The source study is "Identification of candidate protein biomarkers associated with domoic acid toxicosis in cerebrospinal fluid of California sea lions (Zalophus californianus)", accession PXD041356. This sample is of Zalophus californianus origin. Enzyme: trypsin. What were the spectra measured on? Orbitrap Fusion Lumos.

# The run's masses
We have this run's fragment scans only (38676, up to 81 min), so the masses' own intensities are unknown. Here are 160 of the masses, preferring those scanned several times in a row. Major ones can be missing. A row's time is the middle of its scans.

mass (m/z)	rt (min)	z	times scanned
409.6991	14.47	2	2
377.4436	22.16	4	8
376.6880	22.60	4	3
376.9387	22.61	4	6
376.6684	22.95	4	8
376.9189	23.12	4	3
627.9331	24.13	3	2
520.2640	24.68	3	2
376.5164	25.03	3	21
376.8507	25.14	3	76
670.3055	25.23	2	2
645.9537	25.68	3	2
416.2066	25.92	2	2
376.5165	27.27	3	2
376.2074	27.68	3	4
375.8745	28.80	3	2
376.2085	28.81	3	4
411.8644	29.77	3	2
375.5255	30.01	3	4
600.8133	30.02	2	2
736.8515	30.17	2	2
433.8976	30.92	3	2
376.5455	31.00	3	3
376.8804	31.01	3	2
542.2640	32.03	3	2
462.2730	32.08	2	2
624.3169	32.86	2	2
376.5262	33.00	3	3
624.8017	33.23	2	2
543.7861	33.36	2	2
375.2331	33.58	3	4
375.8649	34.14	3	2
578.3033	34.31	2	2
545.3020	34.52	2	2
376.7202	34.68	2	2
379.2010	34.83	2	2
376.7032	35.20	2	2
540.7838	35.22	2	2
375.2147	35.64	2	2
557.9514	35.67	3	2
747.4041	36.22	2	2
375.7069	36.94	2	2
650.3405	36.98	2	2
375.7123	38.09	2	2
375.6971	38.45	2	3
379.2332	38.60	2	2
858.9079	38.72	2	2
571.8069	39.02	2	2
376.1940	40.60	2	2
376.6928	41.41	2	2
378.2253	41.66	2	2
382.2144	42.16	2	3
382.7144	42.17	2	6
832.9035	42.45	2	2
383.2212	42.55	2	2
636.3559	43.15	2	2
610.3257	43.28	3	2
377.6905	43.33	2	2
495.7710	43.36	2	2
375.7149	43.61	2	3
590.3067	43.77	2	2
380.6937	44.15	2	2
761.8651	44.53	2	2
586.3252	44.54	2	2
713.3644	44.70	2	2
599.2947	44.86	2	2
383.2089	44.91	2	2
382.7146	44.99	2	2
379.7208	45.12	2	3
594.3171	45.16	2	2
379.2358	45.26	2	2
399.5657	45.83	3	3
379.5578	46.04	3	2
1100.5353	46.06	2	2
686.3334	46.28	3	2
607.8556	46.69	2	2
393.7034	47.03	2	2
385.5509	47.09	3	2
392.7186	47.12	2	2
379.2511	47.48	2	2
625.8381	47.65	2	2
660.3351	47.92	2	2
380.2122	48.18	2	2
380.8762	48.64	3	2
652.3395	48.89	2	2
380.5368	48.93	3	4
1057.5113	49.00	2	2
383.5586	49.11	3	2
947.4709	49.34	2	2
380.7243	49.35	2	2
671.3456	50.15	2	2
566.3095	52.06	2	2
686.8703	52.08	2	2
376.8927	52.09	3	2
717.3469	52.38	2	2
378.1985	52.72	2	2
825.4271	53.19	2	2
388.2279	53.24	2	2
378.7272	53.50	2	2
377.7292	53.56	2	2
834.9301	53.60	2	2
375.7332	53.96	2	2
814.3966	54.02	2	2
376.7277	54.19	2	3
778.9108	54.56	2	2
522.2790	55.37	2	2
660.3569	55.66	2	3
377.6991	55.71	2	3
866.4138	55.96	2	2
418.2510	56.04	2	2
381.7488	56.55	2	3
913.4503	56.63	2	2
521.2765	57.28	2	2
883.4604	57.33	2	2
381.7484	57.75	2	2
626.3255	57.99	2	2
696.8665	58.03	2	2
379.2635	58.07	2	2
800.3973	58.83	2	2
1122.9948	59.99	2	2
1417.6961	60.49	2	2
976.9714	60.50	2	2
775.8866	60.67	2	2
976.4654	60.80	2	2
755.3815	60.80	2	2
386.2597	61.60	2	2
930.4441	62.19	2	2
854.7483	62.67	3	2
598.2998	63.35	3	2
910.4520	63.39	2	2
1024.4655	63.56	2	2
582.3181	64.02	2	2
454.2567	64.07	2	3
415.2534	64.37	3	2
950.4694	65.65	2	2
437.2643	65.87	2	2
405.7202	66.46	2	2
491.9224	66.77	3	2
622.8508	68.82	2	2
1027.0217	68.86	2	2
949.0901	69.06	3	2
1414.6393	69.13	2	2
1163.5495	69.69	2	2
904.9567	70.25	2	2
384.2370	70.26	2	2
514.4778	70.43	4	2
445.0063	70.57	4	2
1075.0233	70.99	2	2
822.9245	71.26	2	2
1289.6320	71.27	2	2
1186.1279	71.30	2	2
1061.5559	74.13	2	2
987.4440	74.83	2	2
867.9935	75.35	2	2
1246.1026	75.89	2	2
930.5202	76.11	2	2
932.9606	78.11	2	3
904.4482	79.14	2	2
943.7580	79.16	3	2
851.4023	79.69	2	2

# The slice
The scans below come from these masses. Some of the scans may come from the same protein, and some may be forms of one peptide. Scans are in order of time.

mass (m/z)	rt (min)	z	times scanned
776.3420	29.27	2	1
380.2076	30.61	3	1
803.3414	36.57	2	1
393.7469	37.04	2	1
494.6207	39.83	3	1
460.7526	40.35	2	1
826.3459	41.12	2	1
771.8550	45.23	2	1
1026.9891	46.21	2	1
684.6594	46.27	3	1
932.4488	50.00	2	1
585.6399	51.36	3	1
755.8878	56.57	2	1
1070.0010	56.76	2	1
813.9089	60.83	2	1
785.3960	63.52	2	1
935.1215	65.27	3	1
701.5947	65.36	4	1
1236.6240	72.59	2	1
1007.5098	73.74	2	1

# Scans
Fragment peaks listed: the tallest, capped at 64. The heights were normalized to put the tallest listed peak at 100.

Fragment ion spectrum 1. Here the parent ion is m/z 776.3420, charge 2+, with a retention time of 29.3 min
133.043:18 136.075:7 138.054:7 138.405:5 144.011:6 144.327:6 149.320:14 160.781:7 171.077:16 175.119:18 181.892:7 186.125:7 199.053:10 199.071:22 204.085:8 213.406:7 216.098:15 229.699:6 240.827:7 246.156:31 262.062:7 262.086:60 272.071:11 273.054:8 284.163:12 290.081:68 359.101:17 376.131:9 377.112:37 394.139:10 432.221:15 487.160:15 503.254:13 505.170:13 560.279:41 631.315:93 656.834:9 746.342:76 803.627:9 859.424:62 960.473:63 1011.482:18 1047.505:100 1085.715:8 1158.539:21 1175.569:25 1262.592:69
Ions assigned: 1047.505 y11; 631.315 y7; 746.342 y8; 1262.592 y13; 290.081 b2; 960.473 y10; 859.424 y9; 262.086 a2; 560.279 y6; 377.112 b3; 246.156 y2; 1175.569 y12; 1158.539 y12-NH3; 175.119 y1; 133.043 a1; 359.101 b3-H2O; 216.098 internal-SQ; 487.160 b4-H2O; 432.221 y4; 505.170 b4; 503.254 y5; 272.071 b2-H2O
Ranking:
1. C[Carbamidomethyl]ESQSTLDAGAGEAR (prob. 0.99)

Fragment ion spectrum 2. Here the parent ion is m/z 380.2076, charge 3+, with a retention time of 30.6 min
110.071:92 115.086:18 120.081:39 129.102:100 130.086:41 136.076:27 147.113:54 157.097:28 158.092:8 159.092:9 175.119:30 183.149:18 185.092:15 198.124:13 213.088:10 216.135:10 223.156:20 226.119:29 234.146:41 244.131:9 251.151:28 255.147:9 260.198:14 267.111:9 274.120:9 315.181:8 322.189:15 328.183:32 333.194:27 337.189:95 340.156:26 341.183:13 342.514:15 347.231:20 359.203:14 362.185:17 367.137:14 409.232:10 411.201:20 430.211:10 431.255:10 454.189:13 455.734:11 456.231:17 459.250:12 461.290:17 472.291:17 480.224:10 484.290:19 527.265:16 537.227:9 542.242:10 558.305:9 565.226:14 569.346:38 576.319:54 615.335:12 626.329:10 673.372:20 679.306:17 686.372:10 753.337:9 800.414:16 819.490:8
Ions assigned: 129.102 y1-H2O; 110.071 imm(H); 147.113 y1; 234.146 y2; 130.086 y1-NH3; 411.201 internal-PQNA; 347.231 y3; 484.290 y4; 183.149 a2; 679.306 internal-PQNAMH; 456.231 y8-NH3++; 800.414 y7; 342.514 y9+++; 454.189 internal-NAMH; 615.335 y5; 455.734 y8-H2O++; 542.242 internal-PQNAM; 216.135 y2-H2O; 686.372 y6
Ranking:
1. LPQNAMHISK (prob. 0.99)

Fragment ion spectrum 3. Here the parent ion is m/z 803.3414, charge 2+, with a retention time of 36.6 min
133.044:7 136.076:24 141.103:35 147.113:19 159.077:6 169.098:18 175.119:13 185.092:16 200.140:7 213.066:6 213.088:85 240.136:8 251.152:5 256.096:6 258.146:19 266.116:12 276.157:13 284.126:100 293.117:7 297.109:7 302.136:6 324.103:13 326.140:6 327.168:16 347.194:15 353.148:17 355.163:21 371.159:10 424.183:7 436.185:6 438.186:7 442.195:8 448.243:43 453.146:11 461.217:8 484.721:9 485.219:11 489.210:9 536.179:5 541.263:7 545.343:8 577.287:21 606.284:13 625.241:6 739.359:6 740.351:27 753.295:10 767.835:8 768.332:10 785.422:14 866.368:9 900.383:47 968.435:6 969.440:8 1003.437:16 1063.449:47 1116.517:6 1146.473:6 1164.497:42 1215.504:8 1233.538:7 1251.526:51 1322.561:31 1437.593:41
Ions assigned: 284.126 b3; 213.088 internal-PD; 1251.526 y10; 900.383 y7; 1063.449 y8; 448.243 y4; 1164.497 y9; 1437.593 y12; 141.103 a2; 1322.561 y11; 740.351 y6; 136.076 imm(Y); 577.287 y5; 355.163 b4; 258.146 y2-H2O; 147.113 y1; 169.098 b2; 327.168 a4; 185.092 internal-PD-CO; 347.194 y3; 324.103 internal-YC[Carbamidomethyl]; 276.157 y2; 266.116 b3-H2O; 453.146 internal-C[Carbamidomethyl]YE; 371.159 internal-PDAS; 442.195 b5; 293.117 internal-YE; 133.044 imm(C(cam)); 424.183 b5-H2O; 159.077 internal-AS; 302.136 internal-ETA
Ranking:
1. APDASTYC[Carbamidomethyl]YETAEK (prob. 0.99)

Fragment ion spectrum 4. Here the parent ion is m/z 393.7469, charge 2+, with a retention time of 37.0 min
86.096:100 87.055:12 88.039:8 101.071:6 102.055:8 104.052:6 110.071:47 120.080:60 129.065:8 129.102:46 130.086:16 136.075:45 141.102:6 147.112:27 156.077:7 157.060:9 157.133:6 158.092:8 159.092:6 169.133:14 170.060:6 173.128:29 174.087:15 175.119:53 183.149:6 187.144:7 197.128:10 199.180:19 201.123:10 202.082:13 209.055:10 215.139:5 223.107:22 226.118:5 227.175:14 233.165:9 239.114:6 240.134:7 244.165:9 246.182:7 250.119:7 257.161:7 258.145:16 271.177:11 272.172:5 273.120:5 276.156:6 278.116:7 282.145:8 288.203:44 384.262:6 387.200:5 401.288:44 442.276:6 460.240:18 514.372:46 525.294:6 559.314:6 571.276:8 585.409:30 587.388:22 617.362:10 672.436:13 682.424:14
Ions assigned: 86.096 imm(L/I); 175.119 y1; 514.372 y4; 401.288 y3; 288.203 y2; 585.409 y5; 174.087 a2; 202.082 b2; 672.436 y6; 87.055 a1; 271.177 y2-NH3; 158.092 y1-NH3; 384.262 y3-NH3; 273.120 b3
Ranking:
1. NSAILLR (prob. 0.99)

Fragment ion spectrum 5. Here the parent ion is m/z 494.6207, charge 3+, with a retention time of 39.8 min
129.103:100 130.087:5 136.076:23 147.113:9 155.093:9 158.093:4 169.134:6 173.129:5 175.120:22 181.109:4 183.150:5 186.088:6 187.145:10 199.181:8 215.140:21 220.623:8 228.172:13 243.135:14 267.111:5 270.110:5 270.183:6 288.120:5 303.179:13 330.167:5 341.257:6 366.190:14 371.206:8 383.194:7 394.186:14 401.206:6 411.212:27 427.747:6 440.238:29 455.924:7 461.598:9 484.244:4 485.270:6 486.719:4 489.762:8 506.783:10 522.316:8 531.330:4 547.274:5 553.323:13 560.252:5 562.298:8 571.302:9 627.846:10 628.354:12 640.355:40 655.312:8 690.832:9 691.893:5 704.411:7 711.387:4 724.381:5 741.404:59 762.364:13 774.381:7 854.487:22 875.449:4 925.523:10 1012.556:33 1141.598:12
Ions assigned: 741.404 y6; 640.355 y5; 1012.556 y9; 440.238 y3; 854.487 y7; 175.120 y1; 215.140 internal-LT; 243.135 internal-IE; 303.179 y2; 228.172 b2; 553.323 y4; 1141.598 y10; 925.523 y8; 187.145 internal-LT-CO; 627.846 y11++; 506.783 y9++; 461.598 y12+++; 571.302 y10++; 562.298 y10-H2O++; 220.623 y3++; 371.206 y6++; 401.206 internal-IESA; 341.257 b3; 427.747 y7++; 288.120 internal-ESA; 270.110 internal-ESA-H2O; 330.167 internal-IES; 724.381 y6-NH3; 691.893 y12++; 158.093 y1-NH3
Ranking:
1. VKIESALTSLHQR (prob. 0.99)

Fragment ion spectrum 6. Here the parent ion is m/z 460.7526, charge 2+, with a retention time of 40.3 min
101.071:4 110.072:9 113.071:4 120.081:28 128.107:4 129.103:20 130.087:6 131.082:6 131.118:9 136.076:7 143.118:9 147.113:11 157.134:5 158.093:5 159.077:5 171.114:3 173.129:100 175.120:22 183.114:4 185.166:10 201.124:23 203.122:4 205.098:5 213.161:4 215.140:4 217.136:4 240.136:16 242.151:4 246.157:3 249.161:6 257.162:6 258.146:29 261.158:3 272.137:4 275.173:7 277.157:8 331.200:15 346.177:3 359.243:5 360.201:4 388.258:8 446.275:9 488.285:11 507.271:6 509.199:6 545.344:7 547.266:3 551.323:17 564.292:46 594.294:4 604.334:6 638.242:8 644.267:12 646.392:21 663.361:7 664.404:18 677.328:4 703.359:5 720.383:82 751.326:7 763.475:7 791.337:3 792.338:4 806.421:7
Ions assigned: 173.129 a2; 720.383 y7; 564.292 y5; 258.146 b3; 120.081 imm(F); 201.124 b2; 175.120 y1; 240.136 b3-H2O; 143.118 internal-IG-CO; 663.361 y6; 507.271 y4; 703.359 y7-NH3; 205.098 internal-GF; 158.093 y1-NH3; 360.201 y3; 183.114 b2-H2O; 272.137 y2-NH3; 171.114 internal-IG; 547.266 y5-NH3
Ranking:
1. SIGVGFANR (prob. 0.99)
Apparently also in the isolation window: GTVLYLQK/2 at m/z 461.28, with 147.113 y1; 159.077 b2; 275.173 y2; 388.258 y3; 551.323 y4; 664.404 y5; 763.475 y6

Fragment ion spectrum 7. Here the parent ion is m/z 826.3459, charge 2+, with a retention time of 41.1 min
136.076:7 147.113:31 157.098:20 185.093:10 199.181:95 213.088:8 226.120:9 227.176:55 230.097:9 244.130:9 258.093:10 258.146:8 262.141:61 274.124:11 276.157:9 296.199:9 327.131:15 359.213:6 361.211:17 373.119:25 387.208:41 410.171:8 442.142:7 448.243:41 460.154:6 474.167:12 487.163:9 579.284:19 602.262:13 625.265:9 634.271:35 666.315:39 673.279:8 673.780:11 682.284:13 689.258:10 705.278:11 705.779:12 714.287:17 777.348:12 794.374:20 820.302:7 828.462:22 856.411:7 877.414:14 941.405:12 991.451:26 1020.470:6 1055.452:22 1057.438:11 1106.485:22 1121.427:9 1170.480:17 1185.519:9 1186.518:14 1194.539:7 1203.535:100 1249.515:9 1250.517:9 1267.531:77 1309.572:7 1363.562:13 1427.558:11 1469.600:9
Ions assigned: 147.113 y1; 157.098 a2; 185.093 b2; 276.157 y2; 258.146 y2-H2O; 442.142 b4-H2O; 136.076 imm(Y); 460.154 b4
Ranking:
1. SPC[Carbamidomethyl]DSSYSYDTIEK (prob. 0.90)

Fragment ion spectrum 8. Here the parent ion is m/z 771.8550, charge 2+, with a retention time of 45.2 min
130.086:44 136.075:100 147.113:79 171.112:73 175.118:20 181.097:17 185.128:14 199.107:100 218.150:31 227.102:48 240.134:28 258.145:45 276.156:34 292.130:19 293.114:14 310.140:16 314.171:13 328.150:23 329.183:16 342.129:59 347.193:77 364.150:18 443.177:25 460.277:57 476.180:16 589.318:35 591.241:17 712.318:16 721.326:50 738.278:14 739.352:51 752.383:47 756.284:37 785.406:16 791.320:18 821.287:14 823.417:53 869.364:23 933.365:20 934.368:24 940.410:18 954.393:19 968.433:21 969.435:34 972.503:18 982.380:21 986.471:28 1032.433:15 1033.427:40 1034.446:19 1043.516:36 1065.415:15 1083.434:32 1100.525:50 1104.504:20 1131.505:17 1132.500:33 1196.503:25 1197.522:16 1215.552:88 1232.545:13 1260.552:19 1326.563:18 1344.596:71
Ions assigned: 136.075 imm(Y); 199.107 b2; 1215.552 y11; 147.113 y1; 347.193 y3; 171.112 a2; 1344.596 y12; 342.129 internal-PED; 460.277 y4; 823.417 y7; 1100.525 y10; 721.326 y13++; 227.102 internal-PE; 752.383 y6; 258.145 y2-H2O; 130.086 y1-NH3; 589.318 y5; 276.156 y2; 1083.434 b10; 443.177 b4; 1196.503 b11; 328.150 b3; 292.130 internal-GYA; 954.393 b9; 791.320 b8; 364.150 internal-AYE; 181.097 b2-H2O; 329.183 y3-H2O; 712.318 y13-H2O++; 310.140 b3-H2O; 1065.415 b10-H2O; 185.128 internal-IA; 293.114 internal-YE; 314.171 internal-EIA
Ranking:
1. TPEDGGYAYEIAEK (prob. 0.99)

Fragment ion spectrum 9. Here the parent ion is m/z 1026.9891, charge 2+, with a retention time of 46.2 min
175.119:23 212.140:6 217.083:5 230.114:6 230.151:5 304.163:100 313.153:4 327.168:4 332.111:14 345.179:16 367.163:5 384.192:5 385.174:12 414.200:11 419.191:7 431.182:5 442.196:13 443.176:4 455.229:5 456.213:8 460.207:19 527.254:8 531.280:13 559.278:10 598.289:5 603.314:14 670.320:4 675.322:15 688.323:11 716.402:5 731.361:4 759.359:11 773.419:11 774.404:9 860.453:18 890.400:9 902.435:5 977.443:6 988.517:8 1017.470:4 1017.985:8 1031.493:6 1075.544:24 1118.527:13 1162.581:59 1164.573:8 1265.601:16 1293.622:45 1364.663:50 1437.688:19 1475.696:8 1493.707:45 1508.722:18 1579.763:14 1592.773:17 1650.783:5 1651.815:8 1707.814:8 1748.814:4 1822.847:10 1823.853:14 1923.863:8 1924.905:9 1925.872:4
Ions assigned: 304.163 y2; 1162.581 y11; 1364.663 y13; 1293.622 y12; 1493.707 y14; 1075.544 y10; 175.119 y1; 460.207 b4; 860.453 y8; 1592.773 y15; 345.179 b3; 603.314 y5; 332.111 internal-TDD; 1823.853 y17 isotope; 531.280 a5; 442.196 b4-H2O; 688.323 b6; 773.419 y7; 759.359 b7; 559.278 b5; 1822.847 y17; 890.400 b8; 1923.863 y18; 1707.814 y16; 1475.696 y14-H2O; 1017.985 p-NH3++; 988.517 y9; 419.191 y3; 212.140 b2-H2O; 977.443 b9; 431.182 internal-TDDV; 716.402 y6; 230.151 b2; 217.083 internal-TD; 670.320 b6-H2O; 731.361 a7; 1748.814 b17; 443.176 b4-NH3; 1017.470 p-H2O++; 327.168 b3-H2O
Ranking:
1. KTDDVEAMSSQSGLALDER isolated at M+1 (prob. 0.99)

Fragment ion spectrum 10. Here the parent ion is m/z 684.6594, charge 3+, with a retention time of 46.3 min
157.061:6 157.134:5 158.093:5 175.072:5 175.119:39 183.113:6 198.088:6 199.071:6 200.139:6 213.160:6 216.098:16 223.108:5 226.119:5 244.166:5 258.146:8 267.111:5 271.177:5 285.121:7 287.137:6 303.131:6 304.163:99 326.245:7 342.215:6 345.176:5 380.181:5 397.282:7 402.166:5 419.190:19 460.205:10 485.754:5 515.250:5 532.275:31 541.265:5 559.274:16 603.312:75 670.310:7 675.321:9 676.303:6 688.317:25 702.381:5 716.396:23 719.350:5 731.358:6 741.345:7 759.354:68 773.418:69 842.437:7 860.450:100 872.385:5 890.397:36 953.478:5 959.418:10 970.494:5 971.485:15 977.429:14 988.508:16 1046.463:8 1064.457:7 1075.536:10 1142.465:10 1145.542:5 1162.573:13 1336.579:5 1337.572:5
Ions assigned: 860.450 y8; 304.163 y2; 603.312 y5; 773.418 y7; 759.354 b7; 175.119 y1; 890.397 b8; 532.275 y4; 688.317 b6; 716.396 y6; 419.190 y3; 988.508 y9; 559.274 b5; 216.098 internal-SQ; 971.485 y9-NH3; 977.429 b9; 1162.573 y11; 1075.536 y10; 460.205 b4; 959.418 b9-H2O; 258.146 internal-SGL; 670.310 b6-H2O; 842.437 y8-H2O; 741.345 b7-H2O; 1064.457 b10; 285.121 internal-SSQ-H2O; 198.088 internal-SQ-H2O; 157.061 internal-SS-H2O; 303.131 internal-SSQ; 287.137 y2-NH3; 731.358 a7; 345.176 b3; 970.494 y9-H2O; 872.385 b8-H2O; 158.093 y1-NH3; 175.072 internal-SS; 380.181 b7++; 1145.542 y11-NH3; 1337.572 b13 isotope; 515.250 y4-NH3; 541.265 b5-H2O; 485.754 y9-H2O++; 1336.579 b13; 402.166 y3-NH3
Ranking:
1. KTDDVEAMSSQSGLALDER (prob. 0.99)

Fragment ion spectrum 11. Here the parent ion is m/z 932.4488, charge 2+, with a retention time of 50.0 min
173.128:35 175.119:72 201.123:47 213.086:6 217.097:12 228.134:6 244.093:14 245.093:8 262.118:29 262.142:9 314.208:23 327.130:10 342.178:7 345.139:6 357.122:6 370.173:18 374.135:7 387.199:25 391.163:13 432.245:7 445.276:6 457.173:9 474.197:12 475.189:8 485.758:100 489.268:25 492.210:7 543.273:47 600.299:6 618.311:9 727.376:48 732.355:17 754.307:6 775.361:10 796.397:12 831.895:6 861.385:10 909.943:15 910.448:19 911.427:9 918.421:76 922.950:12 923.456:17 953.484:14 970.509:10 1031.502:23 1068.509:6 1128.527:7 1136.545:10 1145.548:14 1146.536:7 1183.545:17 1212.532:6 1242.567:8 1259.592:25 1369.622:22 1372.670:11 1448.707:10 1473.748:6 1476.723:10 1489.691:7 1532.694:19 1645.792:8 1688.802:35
Ions assigned: 918.421 y9; 262.118 b2; 1259.592 y12; 489.268 y5; 1031.502 y10; 732.355 y7; 244.093 internal-EGG; 1145.548 y11; 391.163 b3; 474.197 b4-H2O; 1372.670 y13; 327.130 internal-NET-H2O; 262.142 y2; 618.311 y6; 245.093 b2-NH3; 475.189 b4-NH3; 1242.567 y12-NH3; 432.245 y4; 374.135 b3-NH3; 1128.527 y11-NH3; 492.210 b4; 342.178 internal-LNN; 228.134 internal-GGI; 345.139 internal-NET; 600.299 y6-H2O
Ranking:
1. FNETLNNIGENEGGIDK (prob. 0.90)

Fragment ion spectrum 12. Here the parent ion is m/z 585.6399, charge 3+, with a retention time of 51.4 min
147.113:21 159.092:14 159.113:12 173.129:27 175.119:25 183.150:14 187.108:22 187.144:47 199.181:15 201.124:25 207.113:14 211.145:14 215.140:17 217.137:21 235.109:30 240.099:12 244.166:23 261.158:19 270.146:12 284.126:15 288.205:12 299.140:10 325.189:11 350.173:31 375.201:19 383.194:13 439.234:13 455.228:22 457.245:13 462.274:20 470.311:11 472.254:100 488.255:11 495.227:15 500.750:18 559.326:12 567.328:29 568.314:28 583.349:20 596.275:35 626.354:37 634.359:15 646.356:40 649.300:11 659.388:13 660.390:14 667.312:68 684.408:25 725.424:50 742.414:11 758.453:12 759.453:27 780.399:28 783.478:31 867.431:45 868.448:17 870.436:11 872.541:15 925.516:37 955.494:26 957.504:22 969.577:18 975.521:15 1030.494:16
Ions assigned: 667.312 y6; 725.424 b7; 867.431 y8; 626.354 b6; 596.275 y5; 350.173 internal-VYS; 780.399 y7; 957.504 b9-H2O; 147.113 y1; 1030.494 y9; 495.227 y4; 284.126 internal-PGE; 975.521 b9; 383.194 internal-PGEV; 649.300 y6-H2O
Ranking:
1. KLTPGEVYSLATC[Carbamidomethyl]STK (prob. 0.99)

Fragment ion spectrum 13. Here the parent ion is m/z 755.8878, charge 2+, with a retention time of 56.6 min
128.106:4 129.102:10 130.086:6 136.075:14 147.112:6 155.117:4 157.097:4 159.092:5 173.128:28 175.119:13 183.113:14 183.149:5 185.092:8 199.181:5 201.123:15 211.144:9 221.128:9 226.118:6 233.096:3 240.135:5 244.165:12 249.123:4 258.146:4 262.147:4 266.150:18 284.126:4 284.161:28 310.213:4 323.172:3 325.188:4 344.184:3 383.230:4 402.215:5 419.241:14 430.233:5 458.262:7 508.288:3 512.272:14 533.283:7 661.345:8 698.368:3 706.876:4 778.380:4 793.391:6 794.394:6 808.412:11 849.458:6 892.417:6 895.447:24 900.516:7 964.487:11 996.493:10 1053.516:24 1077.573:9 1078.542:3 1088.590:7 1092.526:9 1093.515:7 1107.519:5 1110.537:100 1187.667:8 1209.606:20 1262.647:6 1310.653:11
Ions assigned: 136.075 imm(Y); 175.119 y1; 964.487 y8; 221.128 a2; 1077.573 y9; 849.458 y7; 1262.647 y11; 249.123 b2; 508.288 y4
Ranking:
1. TFGQIDQNVYGIR (prob. 0.90)

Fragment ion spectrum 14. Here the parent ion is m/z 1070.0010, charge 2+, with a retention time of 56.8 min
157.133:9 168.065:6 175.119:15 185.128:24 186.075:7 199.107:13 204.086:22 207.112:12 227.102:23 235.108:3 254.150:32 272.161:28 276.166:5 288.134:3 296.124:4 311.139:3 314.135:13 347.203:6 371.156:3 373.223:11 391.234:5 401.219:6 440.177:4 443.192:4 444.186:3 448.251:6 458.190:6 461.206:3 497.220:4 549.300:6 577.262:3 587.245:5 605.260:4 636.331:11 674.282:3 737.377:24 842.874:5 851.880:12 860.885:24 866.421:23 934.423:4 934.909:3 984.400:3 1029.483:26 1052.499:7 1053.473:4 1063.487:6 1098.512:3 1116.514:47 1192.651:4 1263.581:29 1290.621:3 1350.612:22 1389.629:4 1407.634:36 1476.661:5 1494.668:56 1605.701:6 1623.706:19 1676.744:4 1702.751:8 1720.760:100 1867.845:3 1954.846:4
Ions assigned: 1720.760 y16; 1494.668 y14; 1116.514 y10; 1407.634 y13; 254.150 b3-H2O; 1263.581 y11; 272.161 b3; 1029.483 y9; 737.377 y7; 185.128 b2; 860.885 y16++; 866.421 y8; 227.102 internal-PE; 1350.612 y12; 1623.706 y15; 175.119 y1; 199.107 internal-PE-CO; 314.135 internal-PES; 851.880 y16-H2O++; 207.112 internal-SF-CO; 636.331 y6; 157.133 a2; 1702.751 y16-H2O; 347.203 y3; 549.300 y5; 401.219 b4-H2O; 448.251 y4; 458.190 internal-PESGS; 1605.701 y15-H2O; 1476.661 y14-H2O; 276.166 y2; 605.260 internal-PESGSF; 934.423 y17++; 1389.629 y13-H2O; 1954.846 y18; 296.124 internal-PES-H2O; 235.108 internal-SF; 1098.512 y10-H2O; 1867.845 y17; 371.156 internal-PESG; 461.206 internal-SFPE
Ranking:
1. IASFPESGSFSYETSTTATR (prob. 0.99)

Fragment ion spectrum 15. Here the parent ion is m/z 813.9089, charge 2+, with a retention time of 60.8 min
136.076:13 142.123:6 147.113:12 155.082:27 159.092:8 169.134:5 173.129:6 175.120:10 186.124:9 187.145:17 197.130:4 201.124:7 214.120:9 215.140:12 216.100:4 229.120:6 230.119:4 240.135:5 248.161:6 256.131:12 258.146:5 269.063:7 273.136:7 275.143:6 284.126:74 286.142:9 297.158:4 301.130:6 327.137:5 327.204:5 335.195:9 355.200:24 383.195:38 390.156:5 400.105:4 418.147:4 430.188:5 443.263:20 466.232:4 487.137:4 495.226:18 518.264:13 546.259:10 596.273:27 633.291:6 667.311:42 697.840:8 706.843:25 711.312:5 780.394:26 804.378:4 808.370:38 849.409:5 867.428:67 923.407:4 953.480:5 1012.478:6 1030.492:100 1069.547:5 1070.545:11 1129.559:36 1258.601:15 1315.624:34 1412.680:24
Against scan 12, the neutral mass is about 128.09 Da lighter. Shared peaks include scan 12's y1, y4, y5, y6, y7, y8 and y9.
Ions assigned: 1030.492 y9; 284.126 internal-PGE; 867.428 y8; 667.311 y6; 383.195 internal-PGEV; 1129.559 y10; 1315.624 y12; 155.082 internal-PG; 596.273 y5; 780.394 y7; 706.843 y13++; 1412.680 y13; 495.226 y4; 187.145 a2; 1258.601 y11; 136.076 imm(Y); 215.140 b2; 147.113 y1; 256.131 internal-TPG; 546.259 internal-PGEVY; 286.142 internal-GEV; 335.195 y3; 697.840 y13-H2O++; 201.124 internal-SL; 248.161 y2; 229.120 internal-EV; 633.291 internal-PGEVYS; 1012.478 y9-H2O; 173.129 internal-SL-CO; 849.409 y8-H2O; 197.130 b2-H2O
Ranking:
1. LTPGEVYSLATC[Carbamidomethyl]STK (prob. 0.99)

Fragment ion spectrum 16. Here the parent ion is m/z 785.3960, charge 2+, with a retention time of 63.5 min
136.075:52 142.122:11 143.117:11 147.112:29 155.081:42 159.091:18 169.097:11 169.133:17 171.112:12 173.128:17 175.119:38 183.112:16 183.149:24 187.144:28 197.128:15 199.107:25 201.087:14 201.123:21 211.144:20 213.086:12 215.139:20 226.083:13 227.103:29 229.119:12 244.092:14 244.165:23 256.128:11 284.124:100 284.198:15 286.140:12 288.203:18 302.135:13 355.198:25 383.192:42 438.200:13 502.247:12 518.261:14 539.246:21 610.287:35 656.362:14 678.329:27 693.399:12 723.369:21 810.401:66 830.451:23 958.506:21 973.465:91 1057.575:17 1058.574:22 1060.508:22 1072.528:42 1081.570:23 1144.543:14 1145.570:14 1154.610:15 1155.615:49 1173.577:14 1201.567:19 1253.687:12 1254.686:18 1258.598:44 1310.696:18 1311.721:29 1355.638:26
Compared with scan 15, this peptide measures about 57.03 Da lighter. Recurring here: scan 15's b2 and y1. Shifted by that mass: scan 15's y4 to 438.200, y5 to 539.246, y6 to 610.287, y7 to 723.369, y8 to 810.401.
Ions assigned: 284.124 internal-PGE; 973.465 y9; 810.401 y8; 136.075 imm(Y); 1258.598 y12; 383.192 internal-PGEV; 1072.528 y10; 610.287 y6; 147.112 y1; 187.144 a2; 678.329 y13++; 1355.638 y13; 539.246 y5; 723.369 y7; 215.139 b2; 1201.567 y11; 284.198 a3; 197.128 b2-H2O; 438.200 y4; 286.140 internal-GEV; 256.128 internal-TPG
Ranking:
1. LTPGEVYSLATCSTK (prob. 0.99)

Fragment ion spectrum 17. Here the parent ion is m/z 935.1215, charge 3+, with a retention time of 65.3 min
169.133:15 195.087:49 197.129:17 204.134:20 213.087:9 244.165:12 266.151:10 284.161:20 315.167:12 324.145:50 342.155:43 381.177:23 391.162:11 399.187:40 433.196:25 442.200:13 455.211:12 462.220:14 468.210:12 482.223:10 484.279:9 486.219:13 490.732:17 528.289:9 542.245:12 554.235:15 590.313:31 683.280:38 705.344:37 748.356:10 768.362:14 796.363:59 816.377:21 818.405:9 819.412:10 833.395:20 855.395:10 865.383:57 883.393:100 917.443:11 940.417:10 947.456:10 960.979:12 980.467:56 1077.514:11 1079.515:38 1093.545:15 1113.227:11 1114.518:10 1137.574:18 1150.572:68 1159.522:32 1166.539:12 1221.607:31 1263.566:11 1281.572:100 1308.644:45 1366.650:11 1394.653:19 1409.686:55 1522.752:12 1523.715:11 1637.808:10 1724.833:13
Ions assigned: 883.393 b8; 1281.572 b12; 1150.572 y10; 796.363 b7; 865.383 b8-H2O; 980.467 y8; 1409.686 y13; 324.145 b3-H2O; 195.087 b2; 1308.644 y12; 342.155 b3; 399.187 internal-PVSD; 683.280 b6; 1079.515 b10; 705.344 y6; 1221.607 y11; 590.313 y5; 433.196 b8-H2O++; 816.377 y7-NH3; 204.134 y2; 284.161 internal-SPV; 833.395 y7; 1394.653 b13; 197.129 internal-PV; 490.732 b9++; 1093.545 y9; 169.133 internal-PV-CO; 554.235 b5; 768.362 a7; 462.220 y4; 442.200 b8++; 1724.833 y16; 1166.539 b11; 960.979 y18++; 315.167 y3-H2O; 455.211 internal-PDEI; 542.245 internal-PDEIS; 1263.566 b12-H2O; 391.162 internal-FQD; 266.151 internal-SPV-H2O; 855.395 a8; 748.356 b14++; 1637.808 y15; 482.223 y8-NH3++; 213.087 internal-PD
Ranking:
1. HGFPDEISPVSDITSAGLFQDKEEGK (prob. 0.99)

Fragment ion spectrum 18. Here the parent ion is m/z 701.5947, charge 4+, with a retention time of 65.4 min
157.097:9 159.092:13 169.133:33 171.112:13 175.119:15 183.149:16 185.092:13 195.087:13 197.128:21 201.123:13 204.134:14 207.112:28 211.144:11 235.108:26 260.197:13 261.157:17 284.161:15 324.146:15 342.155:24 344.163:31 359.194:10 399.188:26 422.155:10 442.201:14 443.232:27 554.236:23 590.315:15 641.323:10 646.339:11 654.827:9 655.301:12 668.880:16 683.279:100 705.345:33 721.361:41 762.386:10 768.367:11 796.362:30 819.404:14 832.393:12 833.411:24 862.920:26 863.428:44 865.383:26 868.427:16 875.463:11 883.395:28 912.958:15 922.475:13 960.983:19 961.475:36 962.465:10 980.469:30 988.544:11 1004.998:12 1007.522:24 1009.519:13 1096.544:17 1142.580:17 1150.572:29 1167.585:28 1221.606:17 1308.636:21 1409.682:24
The same neutral mass as scan 17, in a different charge state and at about the same time. Recurring here: that scan's y5, y6, y8, y10, y11, y12, y13 and y18++.
Ions assigned: 683.279 b6; 863.428 y16++ isotope; 169.133 internal-PV-CO; 705.345 y6; 980.469 y8; 796.362 b7; 1150.572 y10; 883.395 b8; 865.383 b8-H2O; 399.188 internal-PVSD; 862.920 y16++; 342.155 b3; 1409.682 y13; 554.236 b5; 1308.636 y12; 197.128 internal-PV; 960.983 y18++; 1221.606 y11; 324.146 b3-H2O; 284.161 internal-SPV; 590.315 y5; 204.134 y2; 819.404 y15++; 442.201 b8++; 171.112 internal-GL; 195.087 b2; 201.123 internal-IS; 185.092 internal-SP; 768.367 a7; 962.465 y8-H2O; 157.097 internal-SP-CO; 654.827 y12++
Ranking:
1. HGFPDEISPVSDITSAGLFQDKEEGK (prob. 0.99)

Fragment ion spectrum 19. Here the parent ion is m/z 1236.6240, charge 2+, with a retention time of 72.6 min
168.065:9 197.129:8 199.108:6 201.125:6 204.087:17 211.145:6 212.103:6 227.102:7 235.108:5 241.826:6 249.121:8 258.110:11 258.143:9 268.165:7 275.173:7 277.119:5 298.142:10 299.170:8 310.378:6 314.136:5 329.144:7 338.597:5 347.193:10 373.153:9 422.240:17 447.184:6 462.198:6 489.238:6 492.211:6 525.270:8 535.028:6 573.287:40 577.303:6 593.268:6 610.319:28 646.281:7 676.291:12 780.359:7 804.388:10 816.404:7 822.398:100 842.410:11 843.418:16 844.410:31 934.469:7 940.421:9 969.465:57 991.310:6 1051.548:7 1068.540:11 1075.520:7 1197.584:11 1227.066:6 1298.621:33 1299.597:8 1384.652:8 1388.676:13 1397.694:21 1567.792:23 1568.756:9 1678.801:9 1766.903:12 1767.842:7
Ions assigned: 822.398 y7; 969.465 y8; 1298.621 y11; 610.319 y5; 1567.792 y14; 1397.694 y12; 422.240 y3; 1766.903 y16; 676.291 internal-PDSTFQ; 258.110 internal-AGE; 1068.540 y9; 1197.584 y10; 804.388 y7-H2O; 1678.801 y15-NH3; 258.143 y2-NH3; 197.129 b2-H2O; 299.170 internal-QGL; 249.121 internal-TF; 525.270 b6-H2O; 268.165 b3-H2O; 329.144 internal-AGEA; 275.173 y2; 447.184 internal-FPDS; 201.125 internal-VT; 235.108 internal-AY
Ranking:
1. LTAGEAYAQGLVTEVFPDSTFQK (prob. 0.99)

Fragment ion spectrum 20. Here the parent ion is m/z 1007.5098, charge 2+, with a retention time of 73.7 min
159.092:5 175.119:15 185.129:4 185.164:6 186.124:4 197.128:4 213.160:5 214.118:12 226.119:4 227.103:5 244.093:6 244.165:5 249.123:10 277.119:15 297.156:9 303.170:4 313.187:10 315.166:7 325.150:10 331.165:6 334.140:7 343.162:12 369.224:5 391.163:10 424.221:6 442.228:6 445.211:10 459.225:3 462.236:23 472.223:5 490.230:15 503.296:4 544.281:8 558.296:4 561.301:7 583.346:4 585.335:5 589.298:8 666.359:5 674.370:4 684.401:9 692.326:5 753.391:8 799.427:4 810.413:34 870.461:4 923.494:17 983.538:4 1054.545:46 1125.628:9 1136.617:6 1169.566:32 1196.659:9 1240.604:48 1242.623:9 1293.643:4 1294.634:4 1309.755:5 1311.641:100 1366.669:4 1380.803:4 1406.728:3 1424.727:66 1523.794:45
Ions assigned: 1311.641 y13; 1424.727 y14; 1240.604 y12; 1054.545 y10; 1523.794 y15; 810.413 y8; 1169.566 y11; 462.236 a5; 923.494 y9; 490.230 b5; 277.119 b2; 175.119 y1; 343.162 internal-EGGV; 214.118 internal-GGV; 313.187 internal-GGVV; 249.123 a2; 391.163 b4; 1242.623 b13-H2O; 589.298 b6; 753.391 y7; 561.301 a6; 334.140 b3; 244.093 internal-EGG; 185.164 internal-VI-CO; 666.359 y6; 213.160 internal-VI; 472.223 b5-H2O; 503.296 y5; 185.129 internal-IA
Ranking:
1. FEGGVVIAADMLGSYGSLAR isolated at M+1 (prob. 0.90)

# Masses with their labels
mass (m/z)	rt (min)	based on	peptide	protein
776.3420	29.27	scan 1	C[Carbamidomethyl]ESQSTLDAGAGEAR	NPTX1
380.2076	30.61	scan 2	LPQNAMHISK	ECI2
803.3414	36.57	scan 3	APDASTYC[Carbamidomethyl]YETAEK	MAP1B
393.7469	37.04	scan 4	NSAILLR	ECI2
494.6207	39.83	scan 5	VKIESALTSLHQR	NPTX1
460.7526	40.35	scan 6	SIGVGFANR	FABP3
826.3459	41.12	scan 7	SPC[Carbamidomethyl]DSSYSYDTIEK	MAP1B
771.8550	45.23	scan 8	TPEDGGYAYEIAEK	MAP1B
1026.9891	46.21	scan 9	KTDDVEAMSSQSGLALDER isolated at M+1	MAP1B
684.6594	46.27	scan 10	KTDDVEAMSSQSGLALDER	MAP1B
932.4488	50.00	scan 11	FNETLNNIGENEGGIDK	GBE1
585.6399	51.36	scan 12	KLTPGEVYSLATC[Carbamidomethyl]STK	NPTX1
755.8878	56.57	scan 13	TFGQIDQNVYGIR	IL6ST
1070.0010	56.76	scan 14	IASFPESGSFSYETSTTATR	MAP1B
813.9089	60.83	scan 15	LTPGEVYSLATC[Carbamidomethyl]STK	NPTX1
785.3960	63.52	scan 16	LTPGEVYSLATCSTK	NPTX1
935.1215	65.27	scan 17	HGFPDEISPVSDITSAGLFQDKEEGK	MAP1B
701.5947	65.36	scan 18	HGFPDEISPVSDITSAGLFQDKEEGK	MAP1B
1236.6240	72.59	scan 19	LTAGEAYAQGLVTEVFPDSTFQK	ECI2
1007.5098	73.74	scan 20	FEGGVVIAADMLGSYGSLAR isolated at M+1	PSMB4

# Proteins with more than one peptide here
- Scans 1, 5, 12, 15 and 16: 4 peptides of Neuronal pentraxin-1 (NPTX1, A0A6J2AW27). These scans cover residues 89-103, 199-211 and 385-400 of its 432 residues.
- Scans 2, 4 and 19: 3 peptides of Enoyl-CoA delta isomerase 2 (ECI2, A0A6J2DRK7). These scans cover residues 225-231, 312-334 and 346-355 of its 400 residues.
- Scans 3, 7, 8, 9, 10, 14, 17 and 18: 6 peptides of Microtubule-associated protein 1B isoform X1 (MAP1B, A0A6J2E0P3). These scans cover residues 1437-1462, 1478-1496, 1917-1930, 1934-1947 and 2016-2049 of its 2470 residues.